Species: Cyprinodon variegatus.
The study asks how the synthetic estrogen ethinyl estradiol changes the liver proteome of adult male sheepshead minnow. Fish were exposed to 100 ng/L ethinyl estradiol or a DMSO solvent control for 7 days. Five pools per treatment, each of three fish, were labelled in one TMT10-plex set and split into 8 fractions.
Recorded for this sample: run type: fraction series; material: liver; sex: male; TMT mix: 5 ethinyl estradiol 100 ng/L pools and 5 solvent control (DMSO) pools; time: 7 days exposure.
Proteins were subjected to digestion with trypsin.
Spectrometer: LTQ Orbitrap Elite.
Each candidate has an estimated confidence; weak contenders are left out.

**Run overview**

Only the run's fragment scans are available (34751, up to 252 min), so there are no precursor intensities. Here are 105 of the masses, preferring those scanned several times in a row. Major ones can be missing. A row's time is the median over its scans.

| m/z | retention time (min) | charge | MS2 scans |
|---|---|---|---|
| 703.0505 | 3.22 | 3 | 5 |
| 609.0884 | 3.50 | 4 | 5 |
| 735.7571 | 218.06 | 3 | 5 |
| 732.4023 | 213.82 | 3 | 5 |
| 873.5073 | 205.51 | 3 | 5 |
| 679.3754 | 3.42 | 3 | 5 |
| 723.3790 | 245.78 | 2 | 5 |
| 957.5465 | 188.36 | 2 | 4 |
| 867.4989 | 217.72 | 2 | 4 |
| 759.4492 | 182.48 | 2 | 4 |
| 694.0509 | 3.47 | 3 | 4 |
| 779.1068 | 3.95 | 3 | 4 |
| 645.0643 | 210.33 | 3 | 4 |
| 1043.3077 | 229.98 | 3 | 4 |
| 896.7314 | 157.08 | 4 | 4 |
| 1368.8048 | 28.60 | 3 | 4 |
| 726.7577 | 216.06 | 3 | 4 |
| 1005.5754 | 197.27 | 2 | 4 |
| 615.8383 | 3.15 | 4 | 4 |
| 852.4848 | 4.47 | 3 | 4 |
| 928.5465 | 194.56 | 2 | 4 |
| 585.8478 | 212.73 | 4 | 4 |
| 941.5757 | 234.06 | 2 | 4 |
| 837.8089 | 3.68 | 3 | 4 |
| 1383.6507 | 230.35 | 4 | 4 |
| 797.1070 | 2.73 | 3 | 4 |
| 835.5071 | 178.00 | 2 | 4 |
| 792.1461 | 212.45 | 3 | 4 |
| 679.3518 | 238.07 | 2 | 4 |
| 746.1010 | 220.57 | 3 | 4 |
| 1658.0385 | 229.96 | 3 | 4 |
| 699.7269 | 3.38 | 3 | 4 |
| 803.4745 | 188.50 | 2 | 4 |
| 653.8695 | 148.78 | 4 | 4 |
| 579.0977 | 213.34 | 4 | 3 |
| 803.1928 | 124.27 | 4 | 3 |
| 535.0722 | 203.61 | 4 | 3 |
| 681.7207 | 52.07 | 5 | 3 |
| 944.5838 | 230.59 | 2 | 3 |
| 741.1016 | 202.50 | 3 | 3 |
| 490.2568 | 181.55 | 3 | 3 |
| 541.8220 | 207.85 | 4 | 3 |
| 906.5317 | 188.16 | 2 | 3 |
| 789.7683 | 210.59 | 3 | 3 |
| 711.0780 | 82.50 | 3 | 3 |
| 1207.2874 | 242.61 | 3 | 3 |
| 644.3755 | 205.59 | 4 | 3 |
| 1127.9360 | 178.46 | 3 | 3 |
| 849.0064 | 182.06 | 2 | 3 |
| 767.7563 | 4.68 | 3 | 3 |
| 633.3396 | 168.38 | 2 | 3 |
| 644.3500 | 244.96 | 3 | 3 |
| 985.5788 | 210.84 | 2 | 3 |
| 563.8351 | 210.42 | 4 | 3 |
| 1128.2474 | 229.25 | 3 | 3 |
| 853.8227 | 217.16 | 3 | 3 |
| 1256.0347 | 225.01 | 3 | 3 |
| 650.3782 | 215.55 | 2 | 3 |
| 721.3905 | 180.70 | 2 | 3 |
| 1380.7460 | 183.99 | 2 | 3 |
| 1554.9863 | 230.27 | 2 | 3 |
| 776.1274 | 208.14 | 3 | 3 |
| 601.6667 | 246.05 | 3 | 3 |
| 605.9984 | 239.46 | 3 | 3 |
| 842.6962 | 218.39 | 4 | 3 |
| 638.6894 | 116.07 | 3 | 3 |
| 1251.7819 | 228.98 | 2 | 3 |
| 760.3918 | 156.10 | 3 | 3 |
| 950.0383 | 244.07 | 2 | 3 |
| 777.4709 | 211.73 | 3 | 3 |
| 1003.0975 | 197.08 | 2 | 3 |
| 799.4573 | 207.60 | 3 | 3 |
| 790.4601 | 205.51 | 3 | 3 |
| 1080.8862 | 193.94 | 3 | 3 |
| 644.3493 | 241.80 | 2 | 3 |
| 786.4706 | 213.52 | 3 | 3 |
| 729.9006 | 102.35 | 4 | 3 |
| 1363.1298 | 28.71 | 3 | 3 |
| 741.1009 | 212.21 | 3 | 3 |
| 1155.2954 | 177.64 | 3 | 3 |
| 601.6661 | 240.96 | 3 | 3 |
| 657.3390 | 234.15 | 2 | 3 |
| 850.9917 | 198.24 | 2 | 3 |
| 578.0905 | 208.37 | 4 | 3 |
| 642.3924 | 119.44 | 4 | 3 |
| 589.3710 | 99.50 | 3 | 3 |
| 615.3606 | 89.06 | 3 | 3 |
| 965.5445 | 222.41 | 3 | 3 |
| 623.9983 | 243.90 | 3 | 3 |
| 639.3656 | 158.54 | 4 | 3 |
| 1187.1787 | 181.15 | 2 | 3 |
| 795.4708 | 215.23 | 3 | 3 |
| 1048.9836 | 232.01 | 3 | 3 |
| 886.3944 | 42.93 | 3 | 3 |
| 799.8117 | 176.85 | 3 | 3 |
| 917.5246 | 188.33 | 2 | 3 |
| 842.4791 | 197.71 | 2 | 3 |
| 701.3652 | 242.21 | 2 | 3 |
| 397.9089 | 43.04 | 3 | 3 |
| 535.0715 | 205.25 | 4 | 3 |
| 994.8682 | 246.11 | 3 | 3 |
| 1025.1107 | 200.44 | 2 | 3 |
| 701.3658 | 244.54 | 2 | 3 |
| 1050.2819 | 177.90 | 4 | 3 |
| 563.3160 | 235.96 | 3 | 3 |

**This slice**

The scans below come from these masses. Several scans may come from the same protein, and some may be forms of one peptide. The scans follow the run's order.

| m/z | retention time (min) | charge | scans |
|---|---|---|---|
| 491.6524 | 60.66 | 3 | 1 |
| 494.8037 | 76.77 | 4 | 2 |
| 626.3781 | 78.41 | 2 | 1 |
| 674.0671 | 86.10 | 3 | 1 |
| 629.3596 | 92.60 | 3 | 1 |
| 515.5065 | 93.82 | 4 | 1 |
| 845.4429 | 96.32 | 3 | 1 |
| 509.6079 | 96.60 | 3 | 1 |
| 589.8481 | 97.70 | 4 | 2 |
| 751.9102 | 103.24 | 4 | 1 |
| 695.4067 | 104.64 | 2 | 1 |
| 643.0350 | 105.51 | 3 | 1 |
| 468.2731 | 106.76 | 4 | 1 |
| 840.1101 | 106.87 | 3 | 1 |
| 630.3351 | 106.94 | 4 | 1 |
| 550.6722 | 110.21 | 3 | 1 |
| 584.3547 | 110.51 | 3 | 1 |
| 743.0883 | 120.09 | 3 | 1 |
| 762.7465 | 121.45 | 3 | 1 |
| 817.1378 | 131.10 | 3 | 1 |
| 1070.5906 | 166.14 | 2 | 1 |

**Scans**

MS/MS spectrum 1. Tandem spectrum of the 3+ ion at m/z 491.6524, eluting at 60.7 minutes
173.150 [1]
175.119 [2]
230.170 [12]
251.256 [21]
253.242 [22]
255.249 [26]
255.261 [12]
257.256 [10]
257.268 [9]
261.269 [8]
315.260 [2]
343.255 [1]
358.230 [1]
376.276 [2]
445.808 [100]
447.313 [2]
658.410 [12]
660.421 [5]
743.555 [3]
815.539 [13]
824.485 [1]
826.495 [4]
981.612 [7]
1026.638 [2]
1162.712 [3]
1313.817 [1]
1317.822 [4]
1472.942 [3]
Assignments: y1 +K(+229.16) = 376.276; y2 +A = 447.313; y4 +PN = 658.410; b1 +(+229.16)-I = 343.255; b3 +K(+229.16)D = 815.539; b5 +PN = 1026.638; a1 = 315.260; p = 1472.942; whole tag = 230.170
Best match: (+229.16)-IK(+229.16)DPNAK(+229.16)
Probability: 90%

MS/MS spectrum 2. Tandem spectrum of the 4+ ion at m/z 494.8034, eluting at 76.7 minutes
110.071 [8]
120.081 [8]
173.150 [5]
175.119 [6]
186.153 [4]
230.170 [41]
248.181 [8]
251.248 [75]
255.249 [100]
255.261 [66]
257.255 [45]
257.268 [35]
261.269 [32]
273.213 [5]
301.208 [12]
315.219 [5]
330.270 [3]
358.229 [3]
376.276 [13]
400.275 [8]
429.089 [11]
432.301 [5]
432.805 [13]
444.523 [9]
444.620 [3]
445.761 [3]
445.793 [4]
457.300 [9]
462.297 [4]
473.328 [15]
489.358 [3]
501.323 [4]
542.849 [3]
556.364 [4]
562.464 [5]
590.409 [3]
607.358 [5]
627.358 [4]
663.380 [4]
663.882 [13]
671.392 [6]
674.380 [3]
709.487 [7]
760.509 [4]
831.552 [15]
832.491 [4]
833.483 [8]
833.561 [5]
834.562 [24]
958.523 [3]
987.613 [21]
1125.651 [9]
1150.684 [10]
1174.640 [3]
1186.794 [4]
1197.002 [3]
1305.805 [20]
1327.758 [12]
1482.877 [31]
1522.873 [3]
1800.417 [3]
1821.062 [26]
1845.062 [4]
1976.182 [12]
Assignments: y1 +K(+229.16) = 376.276; y2 +P = 473.328; y3^2 +R = 315.219; y7 = 1305.805; b1 +(+229.16)-A = 301.208; b2 +V = 400.275; b3 +G = 457.300; b4 +V = 556.364; b5 +D = 671.392; y5-17^2 = 542.849; a1 = 273.213; p = 1976.182; immonium F = 120.081; whole tag = 230.170
Best match: (+229.16)-AVGVDGFK(+229.16)DRPK(+229.16)
Probability: 90%

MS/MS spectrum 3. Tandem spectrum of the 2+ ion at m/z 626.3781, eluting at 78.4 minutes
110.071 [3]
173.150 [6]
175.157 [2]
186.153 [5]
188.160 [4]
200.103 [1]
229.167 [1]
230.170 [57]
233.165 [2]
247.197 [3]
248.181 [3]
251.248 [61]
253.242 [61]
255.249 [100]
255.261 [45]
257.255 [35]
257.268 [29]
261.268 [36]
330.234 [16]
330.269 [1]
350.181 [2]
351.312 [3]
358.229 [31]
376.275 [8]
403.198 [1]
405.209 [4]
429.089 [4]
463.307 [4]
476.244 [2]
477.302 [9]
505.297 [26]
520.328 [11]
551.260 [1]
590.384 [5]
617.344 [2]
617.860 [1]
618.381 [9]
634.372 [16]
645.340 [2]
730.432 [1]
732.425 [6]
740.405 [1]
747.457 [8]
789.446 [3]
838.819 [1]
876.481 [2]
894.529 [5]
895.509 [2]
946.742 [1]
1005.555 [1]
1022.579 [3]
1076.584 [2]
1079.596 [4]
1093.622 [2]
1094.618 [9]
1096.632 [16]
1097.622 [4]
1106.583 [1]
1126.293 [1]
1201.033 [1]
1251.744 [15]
Assignments: y1 +K(+229.16) = 376.275; y2 +S = 463.307; y3 +G = 520.328; y4 +N = 634.372; y5 +I = 747.457; y6 +F = 894.529; b1 +(+229.16)-Q = 358.229; b2 +F = 505.297; b3 +I = 618.381; b4 +N = 732.425; b5 +G = 789.446; b6 +S = 876.481; y4-17 = 617.344; y5-17 = 730.432; a1 = 330.234; a2 = 477.302; a3 = 590.384; p-17^2 = 617.860; p = 1251.744; whole tag = 230.170
Best match: (+229.16)-QFINGSK(+229.16)
Probability: 99%

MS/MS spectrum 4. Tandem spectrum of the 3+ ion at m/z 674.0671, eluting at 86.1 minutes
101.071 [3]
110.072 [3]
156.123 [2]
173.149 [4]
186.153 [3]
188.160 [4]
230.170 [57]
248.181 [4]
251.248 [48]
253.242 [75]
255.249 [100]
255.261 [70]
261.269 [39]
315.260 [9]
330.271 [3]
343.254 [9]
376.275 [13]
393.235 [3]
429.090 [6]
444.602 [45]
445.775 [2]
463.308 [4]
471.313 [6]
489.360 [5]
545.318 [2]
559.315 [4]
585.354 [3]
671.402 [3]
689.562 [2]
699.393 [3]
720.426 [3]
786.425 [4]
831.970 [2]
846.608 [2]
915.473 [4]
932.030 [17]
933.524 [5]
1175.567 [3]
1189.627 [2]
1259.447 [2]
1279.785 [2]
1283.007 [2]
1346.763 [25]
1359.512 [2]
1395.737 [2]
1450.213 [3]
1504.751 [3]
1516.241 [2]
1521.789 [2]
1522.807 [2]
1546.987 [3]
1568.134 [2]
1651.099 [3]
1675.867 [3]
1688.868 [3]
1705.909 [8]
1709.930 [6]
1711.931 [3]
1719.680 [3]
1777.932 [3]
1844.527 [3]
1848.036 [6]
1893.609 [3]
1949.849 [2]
Assignments: y1 +K(+229.16) = 376.275; y2 +L = 489.360; y3 +K(+229.16) = 846.608; b1 +(+229.16)-L = 343.254; b2 +Q = 471.313; b3 +N = 585.354; b4 +N = 699.393; b5 +S = 786.425; b6 +E = 915.473; a1 = 315.260; a4 = 671.402; immonium Q = 101.071; whole tag = 230.170
Best match: (+229.16)-LQNNSEMQK(+229.16)LK(+229.16)
Probability: 90%

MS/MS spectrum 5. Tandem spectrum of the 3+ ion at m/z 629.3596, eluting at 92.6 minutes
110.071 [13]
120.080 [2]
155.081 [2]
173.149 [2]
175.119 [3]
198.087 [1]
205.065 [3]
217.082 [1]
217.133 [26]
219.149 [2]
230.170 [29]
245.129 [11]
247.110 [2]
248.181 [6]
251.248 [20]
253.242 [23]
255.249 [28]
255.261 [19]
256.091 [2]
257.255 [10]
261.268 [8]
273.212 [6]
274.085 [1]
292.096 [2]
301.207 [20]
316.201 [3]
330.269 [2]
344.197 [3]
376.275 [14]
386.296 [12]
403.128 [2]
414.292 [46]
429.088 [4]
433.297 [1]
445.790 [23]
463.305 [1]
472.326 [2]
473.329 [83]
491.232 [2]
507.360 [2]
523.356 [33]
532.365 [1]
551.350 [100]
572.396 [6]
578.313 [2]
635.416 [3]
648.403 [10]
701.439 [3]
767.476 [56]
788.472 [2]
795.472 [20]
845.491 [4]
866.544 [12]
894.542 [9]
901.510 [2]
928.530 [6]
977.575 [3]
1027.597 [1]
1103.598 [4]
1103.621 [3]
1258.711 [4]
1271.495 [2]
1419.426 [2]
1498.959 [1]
Assignments: y1 +K(+229.16) = 376.275; y2 +P = 473.329; y3 +V = 572.396; y4 +E = 701.439; y5 +S = 788.472; y6 +G = 845.491; b1 +(+229.16)-A = 301.207; b2 +L = 414.292; b3 +H = 551.350; b4 +P = 648.403; b5 +F = 795.472; b6 +V = 894.542; y7-64 = 928.530; y8-64 = 1027.597; b7-64 = 977.575; a1 = 273.212; a2 = 386.296; a3 = 523.356; a5 = 767.476; a6 = 866.544; int M(+15.99)G = 205.065; int SE = 217.082; int PF-28 = 217.133; int PF = 245.129; int VM(+15.99) = 247.110; int M(+15.99)GS-18 = 274.085; int M(+15.99)GS = 292.096; int PFV = 344.197; int PFVM(+15.99) = 491.232; immonium H = 110.071; immonium F = 120.080; whole tag = 230.170
Best match: (+229.16)-ALHPFVM(+15.99)GSEVPK(+229.16)
Probability: 99%

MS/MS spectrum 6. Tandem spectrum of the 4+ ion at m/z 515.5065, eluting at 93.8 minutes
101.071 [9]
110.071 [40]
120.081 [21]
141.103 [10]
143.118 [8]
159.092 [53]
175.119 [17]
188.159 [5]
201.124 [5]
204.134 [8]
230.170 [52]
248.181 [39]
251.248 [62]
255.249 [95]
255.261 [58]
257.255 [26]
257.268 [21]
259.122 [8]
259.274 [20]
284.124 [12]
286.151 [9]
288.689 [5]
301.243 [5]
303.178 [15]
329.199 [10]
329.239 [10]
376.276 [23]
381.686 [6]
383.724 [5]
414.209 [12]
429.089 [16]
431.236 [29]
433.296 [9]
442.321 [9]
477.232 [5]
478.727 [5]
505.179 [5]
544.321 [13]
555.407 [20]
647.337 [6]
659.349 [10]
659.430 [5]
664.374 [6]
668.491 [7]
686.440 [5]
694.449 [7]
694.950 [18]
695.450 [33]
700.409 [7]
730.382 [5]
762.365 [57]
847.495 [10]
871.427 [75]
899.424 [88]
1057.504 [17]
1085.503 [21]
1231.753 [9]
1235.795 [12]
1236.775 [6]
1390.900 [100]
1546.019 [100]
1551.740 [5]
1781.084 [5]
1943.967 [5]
Assignments: y1 +R = 175.119; y2 +Q = 303.178; y3 +Q = 431.236; y4 +L = 544.321; y5 +D = 659.349; y6 +A = 730.382; b2 +(+229.16)-C(+57.02)S = 477.232; b4 +VA = 647.337; b5 +D = 762.365; b6 +H = 899.424; b7 +W = 1085.503; y2-17 = 286.151; y3-17 = 414.209; a6 = 871.427; a7 = 1057.504; int PAD = 284.124; immonium Q = 101.071; immonium H = 110.071; immonium F = 120.081; immonium W = 159.092; whole tag = 230.170
Best match: (+229.16)-C(+57.02)SVADHWFPADLQQR
Probability: 99%

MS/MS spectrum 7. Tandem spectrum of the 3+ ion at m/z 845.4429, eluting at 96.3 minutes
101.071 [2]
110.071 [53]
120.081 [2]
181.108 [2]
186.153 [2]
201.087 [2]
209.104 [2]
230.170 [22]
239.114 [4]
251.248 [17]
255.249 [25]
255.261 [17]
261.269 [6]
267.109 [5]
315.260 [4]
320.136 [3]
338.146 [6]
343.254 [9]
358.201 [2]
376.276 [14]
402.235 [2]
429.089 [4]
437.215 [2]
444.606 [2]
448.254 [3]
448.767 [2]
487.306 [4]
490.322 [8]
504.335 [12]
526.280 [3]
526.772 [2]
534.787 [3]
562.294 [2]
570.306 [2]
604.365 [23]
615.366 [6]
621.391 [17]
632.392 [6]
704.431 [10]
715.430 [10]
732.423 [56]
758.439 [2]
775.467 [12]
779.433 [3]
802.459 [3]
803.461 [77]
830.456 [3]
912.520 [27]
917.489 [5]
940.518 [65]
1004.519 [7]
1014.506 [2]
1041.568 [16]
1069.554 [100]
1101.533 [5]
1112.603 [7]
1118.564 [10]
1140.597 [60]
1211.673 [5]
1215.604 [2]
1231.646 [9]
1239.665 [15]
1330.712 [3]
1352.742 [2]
Assignments: y1 +K(+229.16) = 376.276; y2 +Q = 504.335; y3 +Q = 632.392; y4 +M(+15.99) = 779.433; b1 +(+229.16)-L = 343.254; b2 +F = 490.322; b3 +N = 604.365; b4 +Q = 732.423; b5 +A = 803.461; b6 +H = 940.518; b7 +E = 1069.554; b8 +A = 1140.597; b9 +V = 1239.665; b10 +L = 1352.742; y2-17 = 487.306; y3-17 = 615.366; y4-64 = 715.430; y5-64 = 830.456; y6-64 = 917.489; y7-64 = 1004.519; y8-64 = 1118.564; y9-64 = 1231.646; y10-64 = 1330.712; b7-18^2 = 526.280; b7-17^2 = 526.772; b8-17^2 = 562.294; a1 = 315.260; a4 = 704.431; a5 = 775.467; a6 = 912.520; a7 = 1041.568; a8 = 1112.603; a9 = 1211.673; int AH-28 = 181.108; int EA = 201.087; int AH = 209.104; int HE-28 = 239.114; int HE = 267.109; int AHE-18 = 320.136; int AHE = 338.146; int HEAV = 437.215; immonium Q = 101.071; immonium H = 110.071; immonium F = 120.081; whole tag = 230.170
Best match: (+229.16)-LFNQAHEAVLNSSDM(+15.99)QQK(+229.16)
Probability: 99%

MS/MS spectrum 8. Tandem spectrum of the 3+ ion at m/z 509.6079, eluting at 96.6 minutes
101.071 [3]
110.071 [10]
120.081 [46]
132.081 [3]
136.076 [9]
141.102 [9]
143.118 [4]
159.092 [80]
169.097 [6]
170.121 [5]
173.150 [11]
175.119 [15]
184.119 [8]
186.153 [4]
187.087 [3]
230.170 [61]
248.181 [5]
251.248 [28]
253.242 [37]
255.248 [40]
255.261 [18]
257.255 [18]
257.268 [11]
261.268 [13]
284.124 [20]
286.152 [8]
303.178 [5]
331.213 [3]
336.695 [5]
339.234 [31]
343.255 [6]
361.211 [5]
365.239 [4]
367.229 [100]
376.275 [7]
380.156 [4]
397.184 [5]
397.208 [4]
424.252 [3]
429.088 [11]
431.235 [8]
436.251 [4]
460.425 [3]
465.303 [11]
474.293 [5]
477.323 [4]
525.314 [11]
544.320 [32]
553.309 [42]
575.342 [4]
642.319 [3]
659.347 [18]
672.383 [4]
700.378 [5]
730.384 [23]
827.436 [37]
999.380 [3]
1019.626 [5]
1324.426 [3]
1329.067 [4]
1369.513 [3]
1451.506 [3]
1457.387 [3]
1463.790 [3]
Relative to scan 6, this peptide measures about 532.20 Da lighter. The peaks in common include that scan's y1, y2, y3, y4, y5 and y6. Shifted by that mass: scan 6's b6 to 367.229 (b1 here), b7 to 553.309 (b2 here).
Assignments: y1 +R = 175.119; y2 +Q = 303.178; y3 +Q = 431.235; y4 +L = 544.320; y5 +D = 659.347; y6 +A = 730.384; y7 +P = 827.436; b1 +(+229.16)-H = 367.229; b1^2 = 184.119; b2 +W = 553.309; b3 +F = 700.378; y2-17 = 286.152; y5-17 = 642.319; a1 = 339.234; a2 = 525.314; a3 = 672.383; int PA-28 = 141.102; int PA = 169.097; int PAD = 284.124; int PADL = 397.208; immonium Q = 101.071; immonium H = 110.071; immonium F = 120.081; immonium W = 159.092; whole tag = 230.170
Best match: (+229.16)-HWFPADLQQR
Probability: 99%

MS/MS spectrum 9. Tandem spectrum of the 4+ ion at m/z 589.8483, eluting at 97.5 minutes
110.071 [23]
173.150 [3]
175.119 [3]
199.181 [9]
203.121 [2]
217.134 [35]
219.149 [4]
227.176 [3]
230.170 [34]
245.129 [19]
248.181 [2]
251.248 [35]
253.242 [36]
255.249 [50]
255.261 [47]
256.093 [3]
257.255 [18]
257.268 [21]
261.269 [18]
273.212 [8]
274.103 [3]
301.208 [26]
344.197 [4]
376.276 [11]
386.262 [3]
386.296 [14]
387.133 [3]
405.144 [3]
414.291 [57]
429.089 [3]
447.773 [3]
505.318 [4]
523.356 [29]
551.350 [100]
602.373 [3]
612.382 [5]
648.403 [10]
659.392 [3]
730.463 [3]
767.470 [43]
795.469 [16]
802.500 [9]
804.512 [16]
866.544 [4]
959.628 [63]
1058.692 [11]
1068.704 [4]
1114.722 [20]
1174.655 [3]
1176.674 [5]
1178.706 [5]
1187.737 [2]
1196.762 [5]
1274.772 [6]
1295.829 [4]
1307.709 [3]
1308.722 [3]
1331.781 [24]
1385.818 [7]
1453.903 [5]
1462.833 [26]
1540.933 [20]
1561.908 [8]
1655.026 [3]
Relative to scan 5, this peptide measures about 470.31 Da heavier. Shared peaks include scan 5's b1, b2, b3, b4, b5 and y1.
Assignments: y1 +K(+229.16) = 376.276; y2 +E = 505.318; y4 +PK(+229.16) = 959.628; y5 +V = 1058.692; y6 +E = 1187.737; y7 +S = 1274.772; y8 +G = 1331.781; y9 +M = 1462.833; y10 +V = 1561.908; b1 +(+229.16)-A = 301.208; b2 +L = 414.291; b3 +H = 551.350; b4 +P = 648.403; b5 +F = 795.469; b6^2 +V = 447.773; a1 = 273.212; a2 = 386.296; a3 = 523.356; int PF-28 = 217.134; int PF = 245.129; int GSE-18 = 256.093; int GSE = 274.103; int PFV = 344.197; int MGSE = 405.144; immonium H = 110.071; whole tag = 230.170
Best match: (+229.16)-ALHPFVMGSEVPK(+229.16)EK(+229.16)
Probability: 99%

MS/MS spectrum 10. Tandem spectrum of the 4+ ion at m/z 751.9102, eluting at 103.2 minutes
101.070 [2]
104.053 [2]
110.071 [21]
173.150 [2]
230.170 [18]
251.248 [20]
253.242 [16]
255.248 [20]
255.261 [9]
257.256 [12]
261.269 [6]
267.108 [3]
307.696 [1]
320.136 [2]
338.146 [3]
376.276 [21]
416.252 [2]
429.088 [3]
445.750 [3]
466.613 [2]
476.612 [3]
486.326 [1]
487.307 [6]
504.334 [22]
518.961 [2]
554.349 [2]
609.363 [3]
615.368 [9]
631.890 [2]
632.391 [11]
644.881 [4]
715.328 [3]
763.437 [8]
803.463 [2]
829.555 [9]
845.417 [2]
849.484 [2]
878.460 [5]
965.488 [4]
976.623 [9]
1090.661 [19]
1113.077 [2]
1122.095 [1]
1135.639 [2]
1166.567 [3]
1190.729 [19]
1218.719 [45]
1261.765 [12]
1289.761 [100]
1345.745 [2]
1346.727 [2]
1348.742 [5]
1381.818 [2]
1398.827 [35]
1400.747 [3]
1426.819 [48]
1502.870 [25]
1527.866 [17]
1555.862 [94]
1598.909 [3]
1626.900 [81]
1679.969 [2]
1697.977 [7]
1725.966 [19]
Against scan 7, the neutral mass is about 470.30 Da heavier. Shared peaks include that scan's y1, y2 and y3.
Assignments: y1 +K(+229.16) = 376.276; y2 +Q = 504.334; y3 +Q = 632.391; y4 +M = 763.437; y5 +D = 878.460; y6 +S = 965.488; y8 +NS = 1166.567; b3 +(+229.16)-EK(+229.16)L = 829.555; b4 +F = 976.623; b5 +N = 1090.661; b6 +Q = 1218.719; b7 +A = 1289.761; b8 +H = 1426.819; b9 +E = 1555.862; b10 +A = 1626.900; b11 +V = 1725.966; y2-18 = 486.326; y2-17 = 487.307; y3-17 = 615.368; b16-17^2 = 1113.077; a6 = 1190.729; a7 = 1261.765; a8 = 1398.827; a9 = 1527.866; a10 = 1598.909; a11 = 1697.977; int HE = 267.108; int AHE-18 = 320.136; int AHE = 338.146; immonium Q = 101.070; immonium M = 104.053; immonium H = 110.071; whole tag = 230.170
Best match: (+229.16)-EK(+229.16)LFNQAHEAVLNSSDMQQK(+229.16)
Probability: 99%

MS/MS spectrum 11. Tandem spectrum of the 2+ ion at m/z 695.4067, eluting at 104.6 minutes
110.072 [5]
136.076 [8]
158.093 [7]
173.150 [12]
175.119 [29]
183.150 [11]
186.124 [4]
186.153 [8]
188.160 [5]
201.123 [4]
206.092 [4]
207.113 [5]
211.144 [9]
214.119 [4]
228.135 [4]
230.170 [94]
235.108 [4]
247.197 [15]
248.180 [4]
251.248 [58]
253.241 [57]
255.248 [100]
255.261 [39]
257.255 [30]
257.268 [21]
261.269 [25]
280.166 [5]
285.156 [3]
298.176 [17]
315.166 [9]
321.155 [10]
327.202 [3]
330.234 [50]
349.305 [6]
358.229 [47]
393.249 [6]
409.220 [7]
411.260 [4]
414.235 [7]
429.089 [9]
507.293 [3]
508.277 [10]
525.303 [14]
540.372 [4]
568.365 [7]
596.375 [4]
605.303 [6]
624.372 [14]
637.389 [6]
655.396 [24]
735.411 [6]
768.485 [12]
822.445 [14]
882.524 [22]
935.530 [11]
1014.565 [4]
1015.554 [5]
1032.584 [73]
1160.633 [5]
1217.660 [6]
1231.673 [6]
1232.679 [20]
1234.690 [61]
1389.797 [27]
Assignments: y1 +R = 175.119; y3 +AY = 409.220; y6 +LNV = 735.411; y7 +S = 822.445; y8 +L = 935.530; y9 +P = 1032.584; b1 +(+229.16)-Q = 358.229; b3 +PL = 568.365; b4 +S = 655.396; b5 +L = 768.485; b6 +N = 882.524; y1-17 = 158.093; y2-17 = 321.155; y5-17 = 605.303; y9-18 = 1014.565; y9-17 = 1015.554; y9-17^2 = 508.277; b4-18 = 637.389; a1 = 330.234; a3 = 540.372; p = 1389.797; int PLS-18 = 280.166; int NVA = 285.156; int PLS = 298.176; int SLN = 315.166; int LNV = 327.202; int PLSL = 411.260; int SLNV = 414.235; int PLSLN = 525.303; int PLSLNV = 624.372; immonium Y = 136.076; whole tag = 230.170
Best match: (+229.16)-QPLSLNVAYR
Probability: 99%

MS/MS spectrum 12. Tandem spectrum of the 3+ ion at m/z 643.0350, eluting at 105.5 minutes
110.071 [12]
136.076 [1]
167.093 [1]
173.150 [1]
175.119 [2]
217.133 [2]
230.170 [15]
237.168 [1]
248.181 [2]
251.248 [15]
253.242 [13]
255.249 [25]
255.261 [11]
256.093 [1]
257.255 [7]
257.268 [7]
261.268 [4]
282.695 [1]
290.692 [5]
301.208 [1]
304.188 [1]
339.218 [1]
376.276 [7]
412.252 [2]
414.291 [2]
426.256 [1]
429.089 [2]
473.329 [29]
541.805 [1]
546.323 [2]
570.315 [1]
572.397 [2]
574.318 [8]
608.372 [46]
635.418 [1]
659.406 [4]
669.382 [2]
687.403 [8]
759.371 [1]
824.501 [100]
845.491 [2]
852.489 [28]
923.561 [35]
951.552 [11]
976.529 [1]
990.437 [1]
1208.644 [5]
Relative to scan 5, this peptide measures about 41.03 Da heavier. Shared peaks include scan 5's b1, b2, y1, y2, y3 and y6.
Assignments: y1 +K(+229.16) = 376.276; y2 +P = 473.329; y2^2 = 237.168; y3 +V = 572.397; y6 +GSE = 845.491; y7 +M = 976.529; b1 +(+229.16)-A = 301.208; b2 +L = 414.291; b3 +H(+57.02) = 608.372; b5 +PF = 852.489; b7^2 +VM = 541.805; b8^2 +G = 570.315; b9-18 = 1208.644; a5 = 824.501; immonium H = 110.071; whole tag = 230.170
Best match: (+229.16)-ALH(+57.02)PFVMGSEVPK(+229.16)
Probability: 90%

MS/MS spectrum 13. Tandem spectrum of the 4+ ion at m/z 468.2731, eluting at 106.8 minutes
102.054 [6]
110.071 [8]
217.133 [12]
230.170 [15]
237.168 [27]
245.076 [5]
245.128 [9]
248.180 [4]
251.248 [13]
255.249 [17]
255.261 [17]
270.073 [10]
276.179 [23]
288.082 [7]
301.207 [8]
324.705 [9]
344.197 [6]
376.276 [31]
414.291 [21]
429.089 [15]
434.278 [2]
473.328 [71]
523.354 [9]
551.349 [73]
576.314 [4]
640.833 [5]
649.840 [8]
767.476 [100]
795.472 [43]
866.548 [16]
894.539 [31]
Compared with scan 12, this peptide measures about 57.02 Da lighter. Recurring here: that scan's b1, b2, y1, y2 and y2^2. Moved by the same mass: scan 12's b3 to 551.349, b5 to 795.472.
Assignments: y1 +K(+229.16) = 376.276; y2 +P = 473.328; y2^2 = 237.168; b1 +(+229.16)-A = 301.207; b2 +L = 414.291; b3 +H = 551.349; b3^2 = 276.179; b4^2 +P = 324.705; b5 +F = 795.472; b6 +V = 894.539; b10^2 = 649.840; b9-18^2 = 576.314; b10-18^2 = 640.833; a3 = 523.354; a5 = 767.476; a6 = 866.548; int PF-28 = 217.133; int PF = 245.128; int PFV = 344.197; immonium E = 102.054; immonium H = 110.071; whole tag = 230.170
Best match: (+229.16)-ALHPFVMGSEVPK(+229.16)
Probability: 99%

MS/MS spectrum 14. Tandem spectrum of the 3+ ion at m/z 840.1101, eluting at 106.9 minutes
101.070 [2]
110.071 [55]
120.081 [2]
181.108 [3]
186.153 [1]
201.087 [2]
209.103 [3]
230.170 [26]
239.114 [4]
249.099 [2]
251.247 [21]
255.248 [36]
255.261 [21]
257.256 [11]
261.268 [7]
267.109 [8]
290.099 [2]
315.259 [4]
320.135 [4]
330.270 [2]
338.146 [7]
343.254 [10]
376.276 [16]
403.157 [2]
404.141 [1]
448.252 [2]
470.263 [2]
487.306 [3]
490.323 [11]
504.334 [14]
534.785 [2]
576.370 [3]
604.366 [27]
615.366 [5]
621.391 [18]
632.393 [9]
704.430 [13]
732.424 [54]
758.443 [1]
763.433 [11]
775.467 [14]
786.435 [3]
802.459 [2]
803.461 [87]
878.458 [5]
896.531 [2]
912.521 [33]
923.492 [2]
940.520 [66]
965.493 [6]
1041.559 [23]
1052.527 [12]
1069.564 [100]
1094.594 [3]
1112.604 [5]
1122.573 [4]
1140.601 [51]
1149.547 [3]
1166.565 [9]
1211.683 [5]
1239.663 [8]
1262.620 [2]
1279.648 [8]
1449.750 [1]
Compared with scan 7, this peptide measures about 16.00 Da lighter. Recurring here: scan 7's b5, b6, b7, b8, b9, y1, y2 and y3. Shifted by that mass: that scan's y4 to 763.433.
Assignments: y1 +K(+229.16) = 376.276; y2 +Q = 504.334; y3 +Q = 632.393; y4 +M = 763.433; y5 +D = 878.458; y6 +S = 965.493; y7 +S = 1052.527; y8 +N = 1166.565; y9 +L = 1279.648; y11 +AV = 1449.750; b1 +(+229.16)-L = 343.254; b2 +F = 490.323; b3 +N = 604.366; b4 +Q = 732.424; b5 +A = 803.461; b6 +H = 940.520; b7 +E = 1069.564; b8 +A = 1140.601; b9 +V = 1239.663; y2-17 = 487.306; y3-17 = 615.366; y8-17 = 1149.547; y9-17 = 1262.620; b5-17 = 786.435; b6-17 = 923.492; a1 = 315.259; a3 = 576.370; a4 = 704.430; a5 = 775.467; a6 = 912.521; a8 = 1112.604; int AH-28 = 181.108; int EA = 201.087; int AH = 209.103; int HE-28 = 239.114; int HE-18 = 249.099; int HE = 267.109; int SSD = 290.099; int AHE-18 = 320.135; int AHE = 338.146; int NSSD = 404.141; immonium Q = 101.070; immonium H = 110.071; immonium F = 120.081; whole tag = 230.170
Best match: (+229.16)-LFNQAHEAVLNSSDMQQK(+229.16)
Probability: 99%

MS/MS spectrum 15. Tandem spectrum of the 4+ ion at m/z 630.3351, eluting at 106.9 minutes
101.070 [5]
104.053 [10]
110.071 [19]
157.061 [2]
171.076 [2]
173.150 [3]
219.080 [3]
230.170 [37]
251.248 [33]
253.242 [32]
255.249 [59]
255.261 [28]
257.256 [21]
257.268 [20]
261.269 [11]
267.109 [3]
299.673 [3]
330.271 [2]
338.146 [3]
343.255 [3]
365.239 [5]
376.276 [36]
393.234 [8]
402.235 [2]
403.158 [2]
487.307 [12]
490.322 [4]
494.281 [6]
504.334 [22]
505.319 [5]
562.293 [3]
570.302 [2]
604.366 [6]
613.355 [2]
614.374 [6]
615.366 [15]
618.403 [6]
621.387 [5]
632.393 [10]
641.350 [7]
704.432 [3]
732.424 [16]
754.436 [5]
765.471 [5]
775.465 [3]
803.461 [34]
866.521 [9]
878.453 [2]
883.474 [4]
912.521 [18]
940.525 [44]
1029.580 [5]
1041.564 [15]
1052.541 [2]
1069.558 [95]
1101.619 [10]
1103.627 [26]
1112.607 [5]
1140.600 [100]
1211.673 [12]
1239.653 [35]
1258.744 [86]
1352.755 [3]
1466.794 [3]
Same neutral mass as scan 14, at another charge and at about the same time. Recurring here: scan 14's b5, b6, b7, b8, y1, y2, y3 and y5.
Assignments: y1 +K(+229.16) = 376.276; y2 +Q = 504.334; y3 +Q = 632.393; y5 +DM = 878.453; b1 +(+229.16)-L = 343.255; b2 +F = 490.322; b3 +N = 604.366; b4 +Q = 732.424; b5 +A = 803.461; b6 +H = 940.525; b7 +E = 1069.558; b8 +A = 1140.600; b10 +VL = 1352.755; b11 +N = 1466.794; y2-17 = 487.307; y3-17 = 615.366; b8-17^2 = 562.293; a4 = 704.432; a5 = 775.465; a6 = 912.521; a7 = 1041.564; a8 = 1112.607; int HE = 267.109; int AHE = 338.146; immonium Q = 101.070; immonium M = 104.053; immonium H = 110.071; whole tag = 230.170
Best match: (+229.16)-LFNQAHEAVLNSSDMQQK(+229.16)
Probability: 99%

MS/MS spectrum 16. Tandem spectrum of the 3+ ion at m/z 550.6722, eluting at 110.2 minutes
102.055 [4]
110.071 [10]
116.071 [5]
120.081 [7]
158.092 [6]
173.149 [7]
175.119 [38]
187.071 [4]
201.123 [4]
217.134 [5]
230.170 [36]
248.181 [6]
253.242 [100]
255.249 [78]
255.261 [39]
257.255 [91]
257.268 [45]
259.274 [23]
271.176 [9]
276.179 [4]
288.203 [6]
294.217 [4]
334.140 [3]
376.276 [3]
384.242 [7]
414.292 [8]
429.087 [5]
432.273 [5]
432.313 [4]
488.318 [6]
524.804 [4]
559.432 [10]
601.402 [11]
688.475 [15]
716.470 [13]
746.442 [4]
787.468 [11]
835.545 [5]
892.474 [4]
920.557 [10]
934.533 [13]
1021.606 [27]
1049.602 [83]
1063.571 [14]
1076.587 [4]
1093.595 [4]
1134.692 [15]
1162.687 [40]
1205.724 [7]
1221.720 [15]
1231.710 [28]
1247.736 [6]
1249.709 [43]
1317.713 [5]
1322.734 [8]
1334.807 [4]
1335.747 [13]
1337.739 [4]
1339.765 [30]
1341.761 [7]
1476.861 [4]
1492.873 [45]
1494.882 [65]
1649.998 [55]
Assignments: y1 +R = 175.119; y2 +I = 288.203; y4 +SI = 488.318; y5 +L = 601.402; y7 +GE = 787.468; y8 +F = 934.533; y9 +E = 1063.571; b1^2 +(+229.16)-K(+229.16) = 294.217; b2 +E = 716.470; b3^2 +F = 432.273; b4 +G = 920.557; b5 +E = 1049.602; b6 +L = 1162.687; b7 +S = 1249.709; y1-17 = 158.092; y2-17 = 271.176; b7-18 = 1231.710; a1 = 559.432; a2 = 688.475; a3 = 835.545; a5 = 1021.606; a6 = 1134.692; a7 = 1221.720; p = 1649.998; int EFG = 334.140; immonium E = 102.055; immonium F = 120.081; whole tag = 230.170
Best match: (+229.16)-K(+229.16)EFGELSIIR
Probability: 99%

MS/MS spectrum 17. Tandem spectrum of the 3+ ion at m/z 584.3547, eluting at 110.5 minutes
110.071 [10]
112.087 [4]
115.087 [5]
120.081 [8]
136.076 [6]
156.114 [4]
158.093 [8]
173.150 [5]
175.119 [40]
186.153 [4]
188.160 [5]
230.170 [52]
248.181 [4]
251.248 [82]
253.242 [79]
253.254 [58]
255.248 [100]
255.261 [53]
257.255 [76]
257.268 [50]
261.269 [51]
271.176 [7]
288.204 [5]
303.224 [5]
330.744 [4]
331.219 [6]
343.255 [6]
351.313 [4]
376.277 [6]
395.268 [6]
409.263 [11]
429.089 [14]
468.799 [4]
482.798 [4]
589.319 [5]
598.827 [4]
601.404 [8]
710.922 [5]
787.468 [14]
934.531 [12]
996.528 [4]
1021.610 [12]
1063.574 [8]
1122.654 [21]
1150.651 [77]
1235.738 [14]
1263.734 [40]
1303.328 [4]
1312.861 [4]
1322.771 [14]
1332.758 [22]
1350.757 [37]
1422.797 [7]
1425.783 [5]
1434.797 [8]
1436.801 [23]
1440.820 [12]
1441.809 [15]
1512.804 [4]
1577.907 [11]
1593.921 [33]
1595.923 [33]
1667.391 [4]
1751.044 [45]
Compared with scan 16, the neutral mass is about 101.05 Da heavier. Shared peaks include that scan's y1, y2, y5, y7, y8 and y9. Shifted by that mass, divided by the ion's charge: that scan's b3^2 to 482.798 (b4^2 here), b4 to 1021.610 (b5 here), b5 to 1150.651 (b6 here), b6 to 1263.734 (b7 here), b7 to 1350.757 (b8 here).
Assignments: y1 +R = 175.119; y2 +I = 288.204; y5 +LSI = 601.404; y7 +GE = 787.468; y8 +F = 934.531; y9 +E = 1063.574; y10^2 +K(+229.16) = 710.922; b1 +(+229.16)-T = 331.219; b3^2 +K(+229.16)E = 409.263; b4^2 +F = 482.798; b5 +G = 1021.610; b6 +E = 1150.651; b7 +L = 1263.734; b8 +S = 1350.757; y1-17 = 158.093; y2-17 = 271.176; b8-18 = 1332.758; a1 = 303.224; a6 = 1122.654; a7 = 1235.738; a8 = 1322.771; p = 1751.044; immonium R-17 = 112.087; immonium F = 120.081; whole tag = 230.170
Best match: (+229.16)-TK(+229.16)EFGELSIIR
Probability: 99%

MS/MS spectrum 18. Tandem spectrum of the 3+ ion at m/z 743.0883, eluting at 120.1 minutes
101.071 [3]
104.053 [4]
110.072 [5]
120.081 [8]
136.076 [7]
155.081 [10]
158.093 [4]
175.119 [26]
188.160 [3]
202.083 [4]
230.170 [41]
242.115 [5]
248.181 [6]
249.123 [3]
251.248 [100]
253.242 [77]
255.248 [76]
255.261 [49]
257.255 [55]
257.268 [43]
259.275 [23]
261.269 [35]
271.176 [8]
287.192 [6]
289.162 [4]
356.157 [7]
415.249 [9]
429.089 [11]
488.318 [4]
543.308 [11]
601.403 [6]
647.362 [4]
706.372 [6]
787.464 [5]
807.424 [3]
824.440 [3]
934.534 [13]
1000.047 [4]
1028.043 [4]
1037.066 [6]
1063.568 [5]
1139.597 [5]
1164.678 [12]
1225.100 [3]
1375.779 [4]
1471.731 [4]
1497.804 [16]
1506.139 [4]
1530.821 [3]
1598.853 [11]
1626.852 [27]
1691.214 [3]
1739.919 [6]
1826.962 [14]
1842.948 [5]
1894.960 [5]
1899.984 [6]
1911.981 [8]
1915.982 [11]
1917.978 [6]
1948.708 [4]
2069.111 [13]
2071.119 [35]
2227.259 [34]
Compared with scan 17, the neutral mass is about 476.20 Da heavier. The peaks in common include that scan's y1, y5, y7, y8 and y9. Moved by the same mass, divided by the ion's charge: that scan's b1 to 807.424 (b5 here), b3^2 to 647.362 (b7^2 here), b5 to 1497.804 (b9 here), b6 to 1626.852 (b10 here), b7 to 1739.919 (b11 here).
Assignments: y1 +R = 175.119; y4 +SII = 488.318; y5 +L = 601.403; y7 +GE = 787.464; y8 +F = 934.534; y9 +E = 1063.568; b1 +(+229.16)-G = 287.192; b2 +Q = 415.249; b3 +Q = 543.308; b4 +Y = 706.372; b5 +T = 807.424; b6 +K(+229.16) = 1164.678; b7^2 +E = 647.362; b9 +FG = 1497.804; b10 +E = 1626.852; b11 +L = 1739.919; b12 +S = 1826.962; y1-17 = 158.093; y2-17 = 271.176; a10 = 1598.853; p = 2227.259; immonium Q = 101.071; immonium F = 120.081; immonium Y = 136.076; whole tag = 230.170
Best match: (+229.16)-GQQYTK(+229.16)EFGELSIIR
Probability: 99%

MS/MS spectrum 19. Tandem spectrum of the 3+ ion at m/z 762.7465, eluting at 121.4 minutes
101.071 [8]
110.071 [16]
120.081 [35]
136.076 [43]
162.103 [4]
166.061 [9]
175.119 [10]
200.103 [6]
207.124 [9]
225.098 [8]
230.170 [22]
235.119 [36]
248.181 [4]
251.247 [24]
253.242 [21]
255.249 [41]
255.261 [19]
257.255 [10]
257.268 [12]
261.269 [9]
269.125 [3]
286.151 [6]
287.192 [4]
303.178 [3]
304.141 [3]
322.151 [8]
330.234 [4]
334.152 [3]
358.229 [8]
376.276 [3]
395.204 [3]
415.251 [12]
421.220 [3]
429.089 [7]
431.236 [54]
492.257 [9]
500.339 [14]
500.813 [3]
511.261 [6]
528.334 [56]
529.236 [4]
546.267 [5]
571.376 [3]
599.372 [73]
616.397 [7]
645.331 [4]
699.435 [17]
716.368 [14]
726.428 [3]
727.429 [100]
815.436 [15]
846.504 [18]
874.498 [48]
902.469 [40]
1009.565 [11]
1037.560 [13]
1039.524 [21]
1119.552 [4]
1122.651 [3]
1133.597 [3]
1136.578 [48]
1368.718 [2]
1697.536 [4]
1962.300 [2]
Assignments: y1 +R = 175.119; y2 +Q = 303.178; y4 +GA = 431.236; y5 +D = 546.267; y6 +V = 645.331; y7 +A = 716.368; y8 +V = 815.436; y9 +S = 902.469; y10 +H = 1039.524; y11 +P = 1136.578; b1 +(+229.16)-G = 287.192; b2 +A = 358.229; b3 +G = 415.251; b4 +L = 528.334; b5 +A = 599.372; b6 +Q = 727.429; b7 +F = 874.498; b8 +Y = 1037.560; y2-17 = 286.151; y5-17 = 529.236; y10-18^2 = 511.261; y11-17 = 1119.552; a2 = 330.234; a4 = 500.339; a5 = 571.376; a6 = 699.435; a7 = 846.504; a8 = 1009.565; int AQ = 200.103; int PH-28 = 207.124; int HS = 225.098; int PH = 235.119; int PHS-18 = 304.141; int PHS = 322.151; int HSVA = 395.204; int PHSV = 421.220; int PHSVA = 492.257; immonium Q = 101.071; immonium H = 110.071; immonium F = 120.081; immonium Y = 136.076; whole tag = 230.170
Best match: (+229.16)-GAGLAQFYIPHSVAVDGAQR
Probability: 99%

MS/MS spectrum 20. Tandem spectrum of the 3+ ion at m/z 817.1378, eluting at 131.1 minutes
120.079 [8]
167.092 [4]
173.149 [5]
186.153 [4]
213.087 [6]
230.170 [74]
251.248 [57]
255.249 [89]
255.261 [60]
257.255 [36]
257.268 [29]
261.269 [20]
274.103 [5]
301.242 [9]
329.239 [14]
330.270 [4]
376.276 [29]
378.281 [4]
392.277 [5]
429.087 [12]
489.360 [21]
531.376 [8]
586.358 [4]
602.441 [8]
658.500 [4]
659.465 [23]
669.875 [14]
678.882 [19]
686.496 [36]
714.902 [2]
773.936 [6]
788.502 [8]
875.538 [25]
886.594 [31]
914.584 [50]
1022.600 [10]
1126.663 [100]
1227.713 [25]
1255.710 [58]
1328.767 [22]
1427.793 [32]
Assignments: y1 +K(+229.16) = 376.276; y2 +L = 489.360; y3 +L = 602.441; y4 +G = 659.465; y5 +E = 788.502; y6 +S = 875.538; y7 +F = 1022.600; b1 +(+229.16)-V = 329.239; b2 +K(+229.16) = 686.496; b3^2 +P = 392.277; b4 +M = 914.584; b6 +PD = 1126.663; b7 +E = 1255.710; b8^2 +T = 678.882; b9 +A = 1427.793; b8-18^2 = 669.875; a1 = 301.242; a2 = 658.500; a4 = 886.594; a7 = 1227.713; int PD = 213.087; int SEG = 274.103; int K(+229.16)PM = 586.358; immonium F = 120.079; whole tag = 230.170
Best match: (+229.16)-VK(+229.16)PMPDETAFSEGLLK(+229.16)
Probability: 99%

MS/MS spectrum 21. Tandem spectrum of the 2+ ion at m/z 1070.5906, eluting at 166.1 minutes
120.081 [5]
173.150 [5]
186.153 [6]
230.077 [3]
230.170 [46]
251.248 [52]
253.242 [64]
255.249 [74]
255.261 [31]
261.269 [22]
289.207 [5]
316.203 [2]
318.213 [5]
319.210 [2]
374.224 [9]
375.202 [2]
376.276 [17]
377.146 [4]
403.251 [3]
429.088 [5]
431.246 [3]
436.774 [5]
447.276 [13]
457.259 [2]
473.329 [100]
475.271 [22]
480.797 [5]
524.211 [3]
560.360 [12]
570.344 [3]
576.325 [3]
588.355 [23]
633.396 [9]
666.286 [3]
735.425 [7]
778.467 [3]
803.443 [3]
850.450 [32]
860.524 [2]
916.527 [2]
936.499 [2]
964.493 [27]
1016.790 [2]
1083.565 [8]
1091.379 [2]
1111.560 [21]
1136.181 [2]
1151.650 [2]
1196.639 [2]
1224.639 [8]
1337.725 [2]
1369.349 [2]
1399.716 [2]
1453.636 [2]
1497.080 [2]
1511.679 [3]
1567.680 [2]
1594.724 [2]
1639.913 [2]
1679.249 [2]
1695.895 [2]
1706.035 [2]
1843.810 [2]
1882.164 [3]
Assignments: y1 +K(+229.16) = 376.276; y2 +P = 473.329; y5 +TND = 803.443; y6 +I = 916.527; b2 +(+229.16)-SG = 374.224; b3 +T = 475.271; b4 +I = 588.355; b5 +F = 735.425; b6 +D = 850.450; b7 +N = 964.493; b8 +F = 1111.560; b9 +L = 1224.639; b10 +I = 1337.725; b3-18 = 457.259; b4-18 = 570.344; a1 = 289.207; a3 = 447.276; a4 = 560.360; a7 = 936.499; a8 = 1083.565; int DN = 230.077; int NFL = 375.202; int FDN = 377.146; int FDNF = 524.211; immonium F = 120.081; whole tag = 230.170
Best match: (+229.16)-SGTIFDNFLITNDPK(+229.16)
Probability: 99%

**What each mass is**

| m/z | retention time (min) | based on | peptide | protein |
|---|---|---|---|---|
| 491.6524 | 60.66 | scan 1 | (+229.16)-IK(+229.16)DPNAK(+229.16) | Calreticulin (A0A3Q2DK11) |
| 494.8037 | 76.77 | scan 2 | (+229.16)-AVGVDGFK(+229.16)DRPK(+229.16) | glutathione transferase (A0A3Q2FE54) |
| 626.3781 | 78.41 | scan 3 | (+229.16)-QFINGSK(+229.16) | glutathione transferase (A0A3Q2FE54) |
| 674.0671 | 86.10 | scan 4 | (+229.16)-LQNNSEMQK(+229.16)LK(+229.16) | glutathione transferase (A0A3Q2FE54) |
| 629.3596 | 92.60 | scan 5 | (+229.16)-ALHPFVM(+15.99)GSEVPK(+229.16) | glutathione transferase (A0A3Q2FE54) |
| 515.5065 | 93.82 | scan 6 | (+229.16)-C(+57.02)SVADHWFPADLQQR | glutathione transferase (A0A3Q2FE54) |
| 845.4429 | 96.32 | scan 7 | (+229.16)-LFNQAHEAVLNSSDM(+15.99)QQK(+229.16) | glutathione transferase (A0A3Q2FE54) |
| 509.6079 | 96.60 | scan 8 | (+229.16)-HWFPADLQQR | glutathione transferase (A0A3Q2FE54) |
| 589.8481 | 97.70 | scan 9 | (+229.16)-ALHPFVMGSEVPK(+229.16)EK(+229.16) | glutathione transferase (A0A3Q2FE54) |
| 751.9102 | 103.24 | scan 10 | (+229.16)-EK(+229.16)LFNQAHEAVLNSSDMQQK(+229.16) | glutathione transferase (A0A3Q2FE54) |
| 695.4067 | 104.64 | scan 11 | (+229.16)-QPLSLNVAYR | Interleukin enhancer binding factor 2 (A0A3Q2D9X3) |
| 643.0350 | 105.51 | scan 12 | (+229.16)-ALH(+57.02)PFVMGSEVPK(+229.16) | glutathione transferase (A0A3Q2FE54) |
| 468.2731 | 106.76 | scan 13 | (+229.16)-ALHPFVMGSEVPK(+229.16) | glutathione transferase (A0A3Q2FE54) |
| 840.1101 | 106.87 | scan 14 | (+229.16)-LFNQAHEAVLNSSDMQQK(+229.16) | glutathione transferase (A0A3Q2FE54) |
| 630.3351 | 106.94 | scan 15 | (+229.16)-LFNQAHEAVLNSSDMQQK(+229.16) | glutathione transferase (A0A3Q2FE54) |
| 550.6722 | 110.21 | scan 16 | (+229.16)-K(+229.16)EFGELSIIR | glutathione transferase (A0A3Q2FE54) |
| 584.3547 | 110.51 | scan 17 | (+229.16)-TK(+229.16)EFGELSIIR | glutathione transferase (A0A3Q2FE54) |
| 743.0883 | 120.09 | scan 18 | (+229.16)-GQQYTK(+229.16)EFGELSIIR | glutathione transferase (A0A3Q2FE54) |
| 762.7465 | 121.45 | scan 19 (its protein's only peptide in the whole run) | (+229.16)-GAGLAQFYIPHSVAVDGAQR | NHL repeat-containing protein 3 (A0A3Q2FN97) (rests on one peptide) |
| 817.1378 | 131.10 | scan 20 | (+229.16)-VK(+229.16)PMPDETAFSEGLLK(+229.16) | Interleukin enhancer binding factor 2 (A0A3Q2D9X3) |
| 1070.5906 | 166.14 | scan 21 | (+229.16)-SGTIFDNFLITNDPK(+229.16) | Calreticulin (A0A3Q2DK11) |

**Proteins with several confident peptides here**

- Scans 1 and 21: 2 peptides of Calreticulin (A0A3Q2DK11). These scans cover residues 209-215 and 324-338 of its 428 residues.
- Scans 2, 3, 4, 5, 6, 7, 8, 9, 10, 12, 13, 14, 15, 16, 17 and 18: 12 peptides of glutathione transferase (A0A3Q2FE54). These scans cover residues 37-51, 77-91, 117-131, 155-161, 178-189 and 203-233 of its 241 residues.
- Scans 11 and 20: 2 peptides of Interleukin enhancer binding factor 2 (A0A3Q2D9X3). These scans cover residues 6-21 and 222-231 of its 286 residues.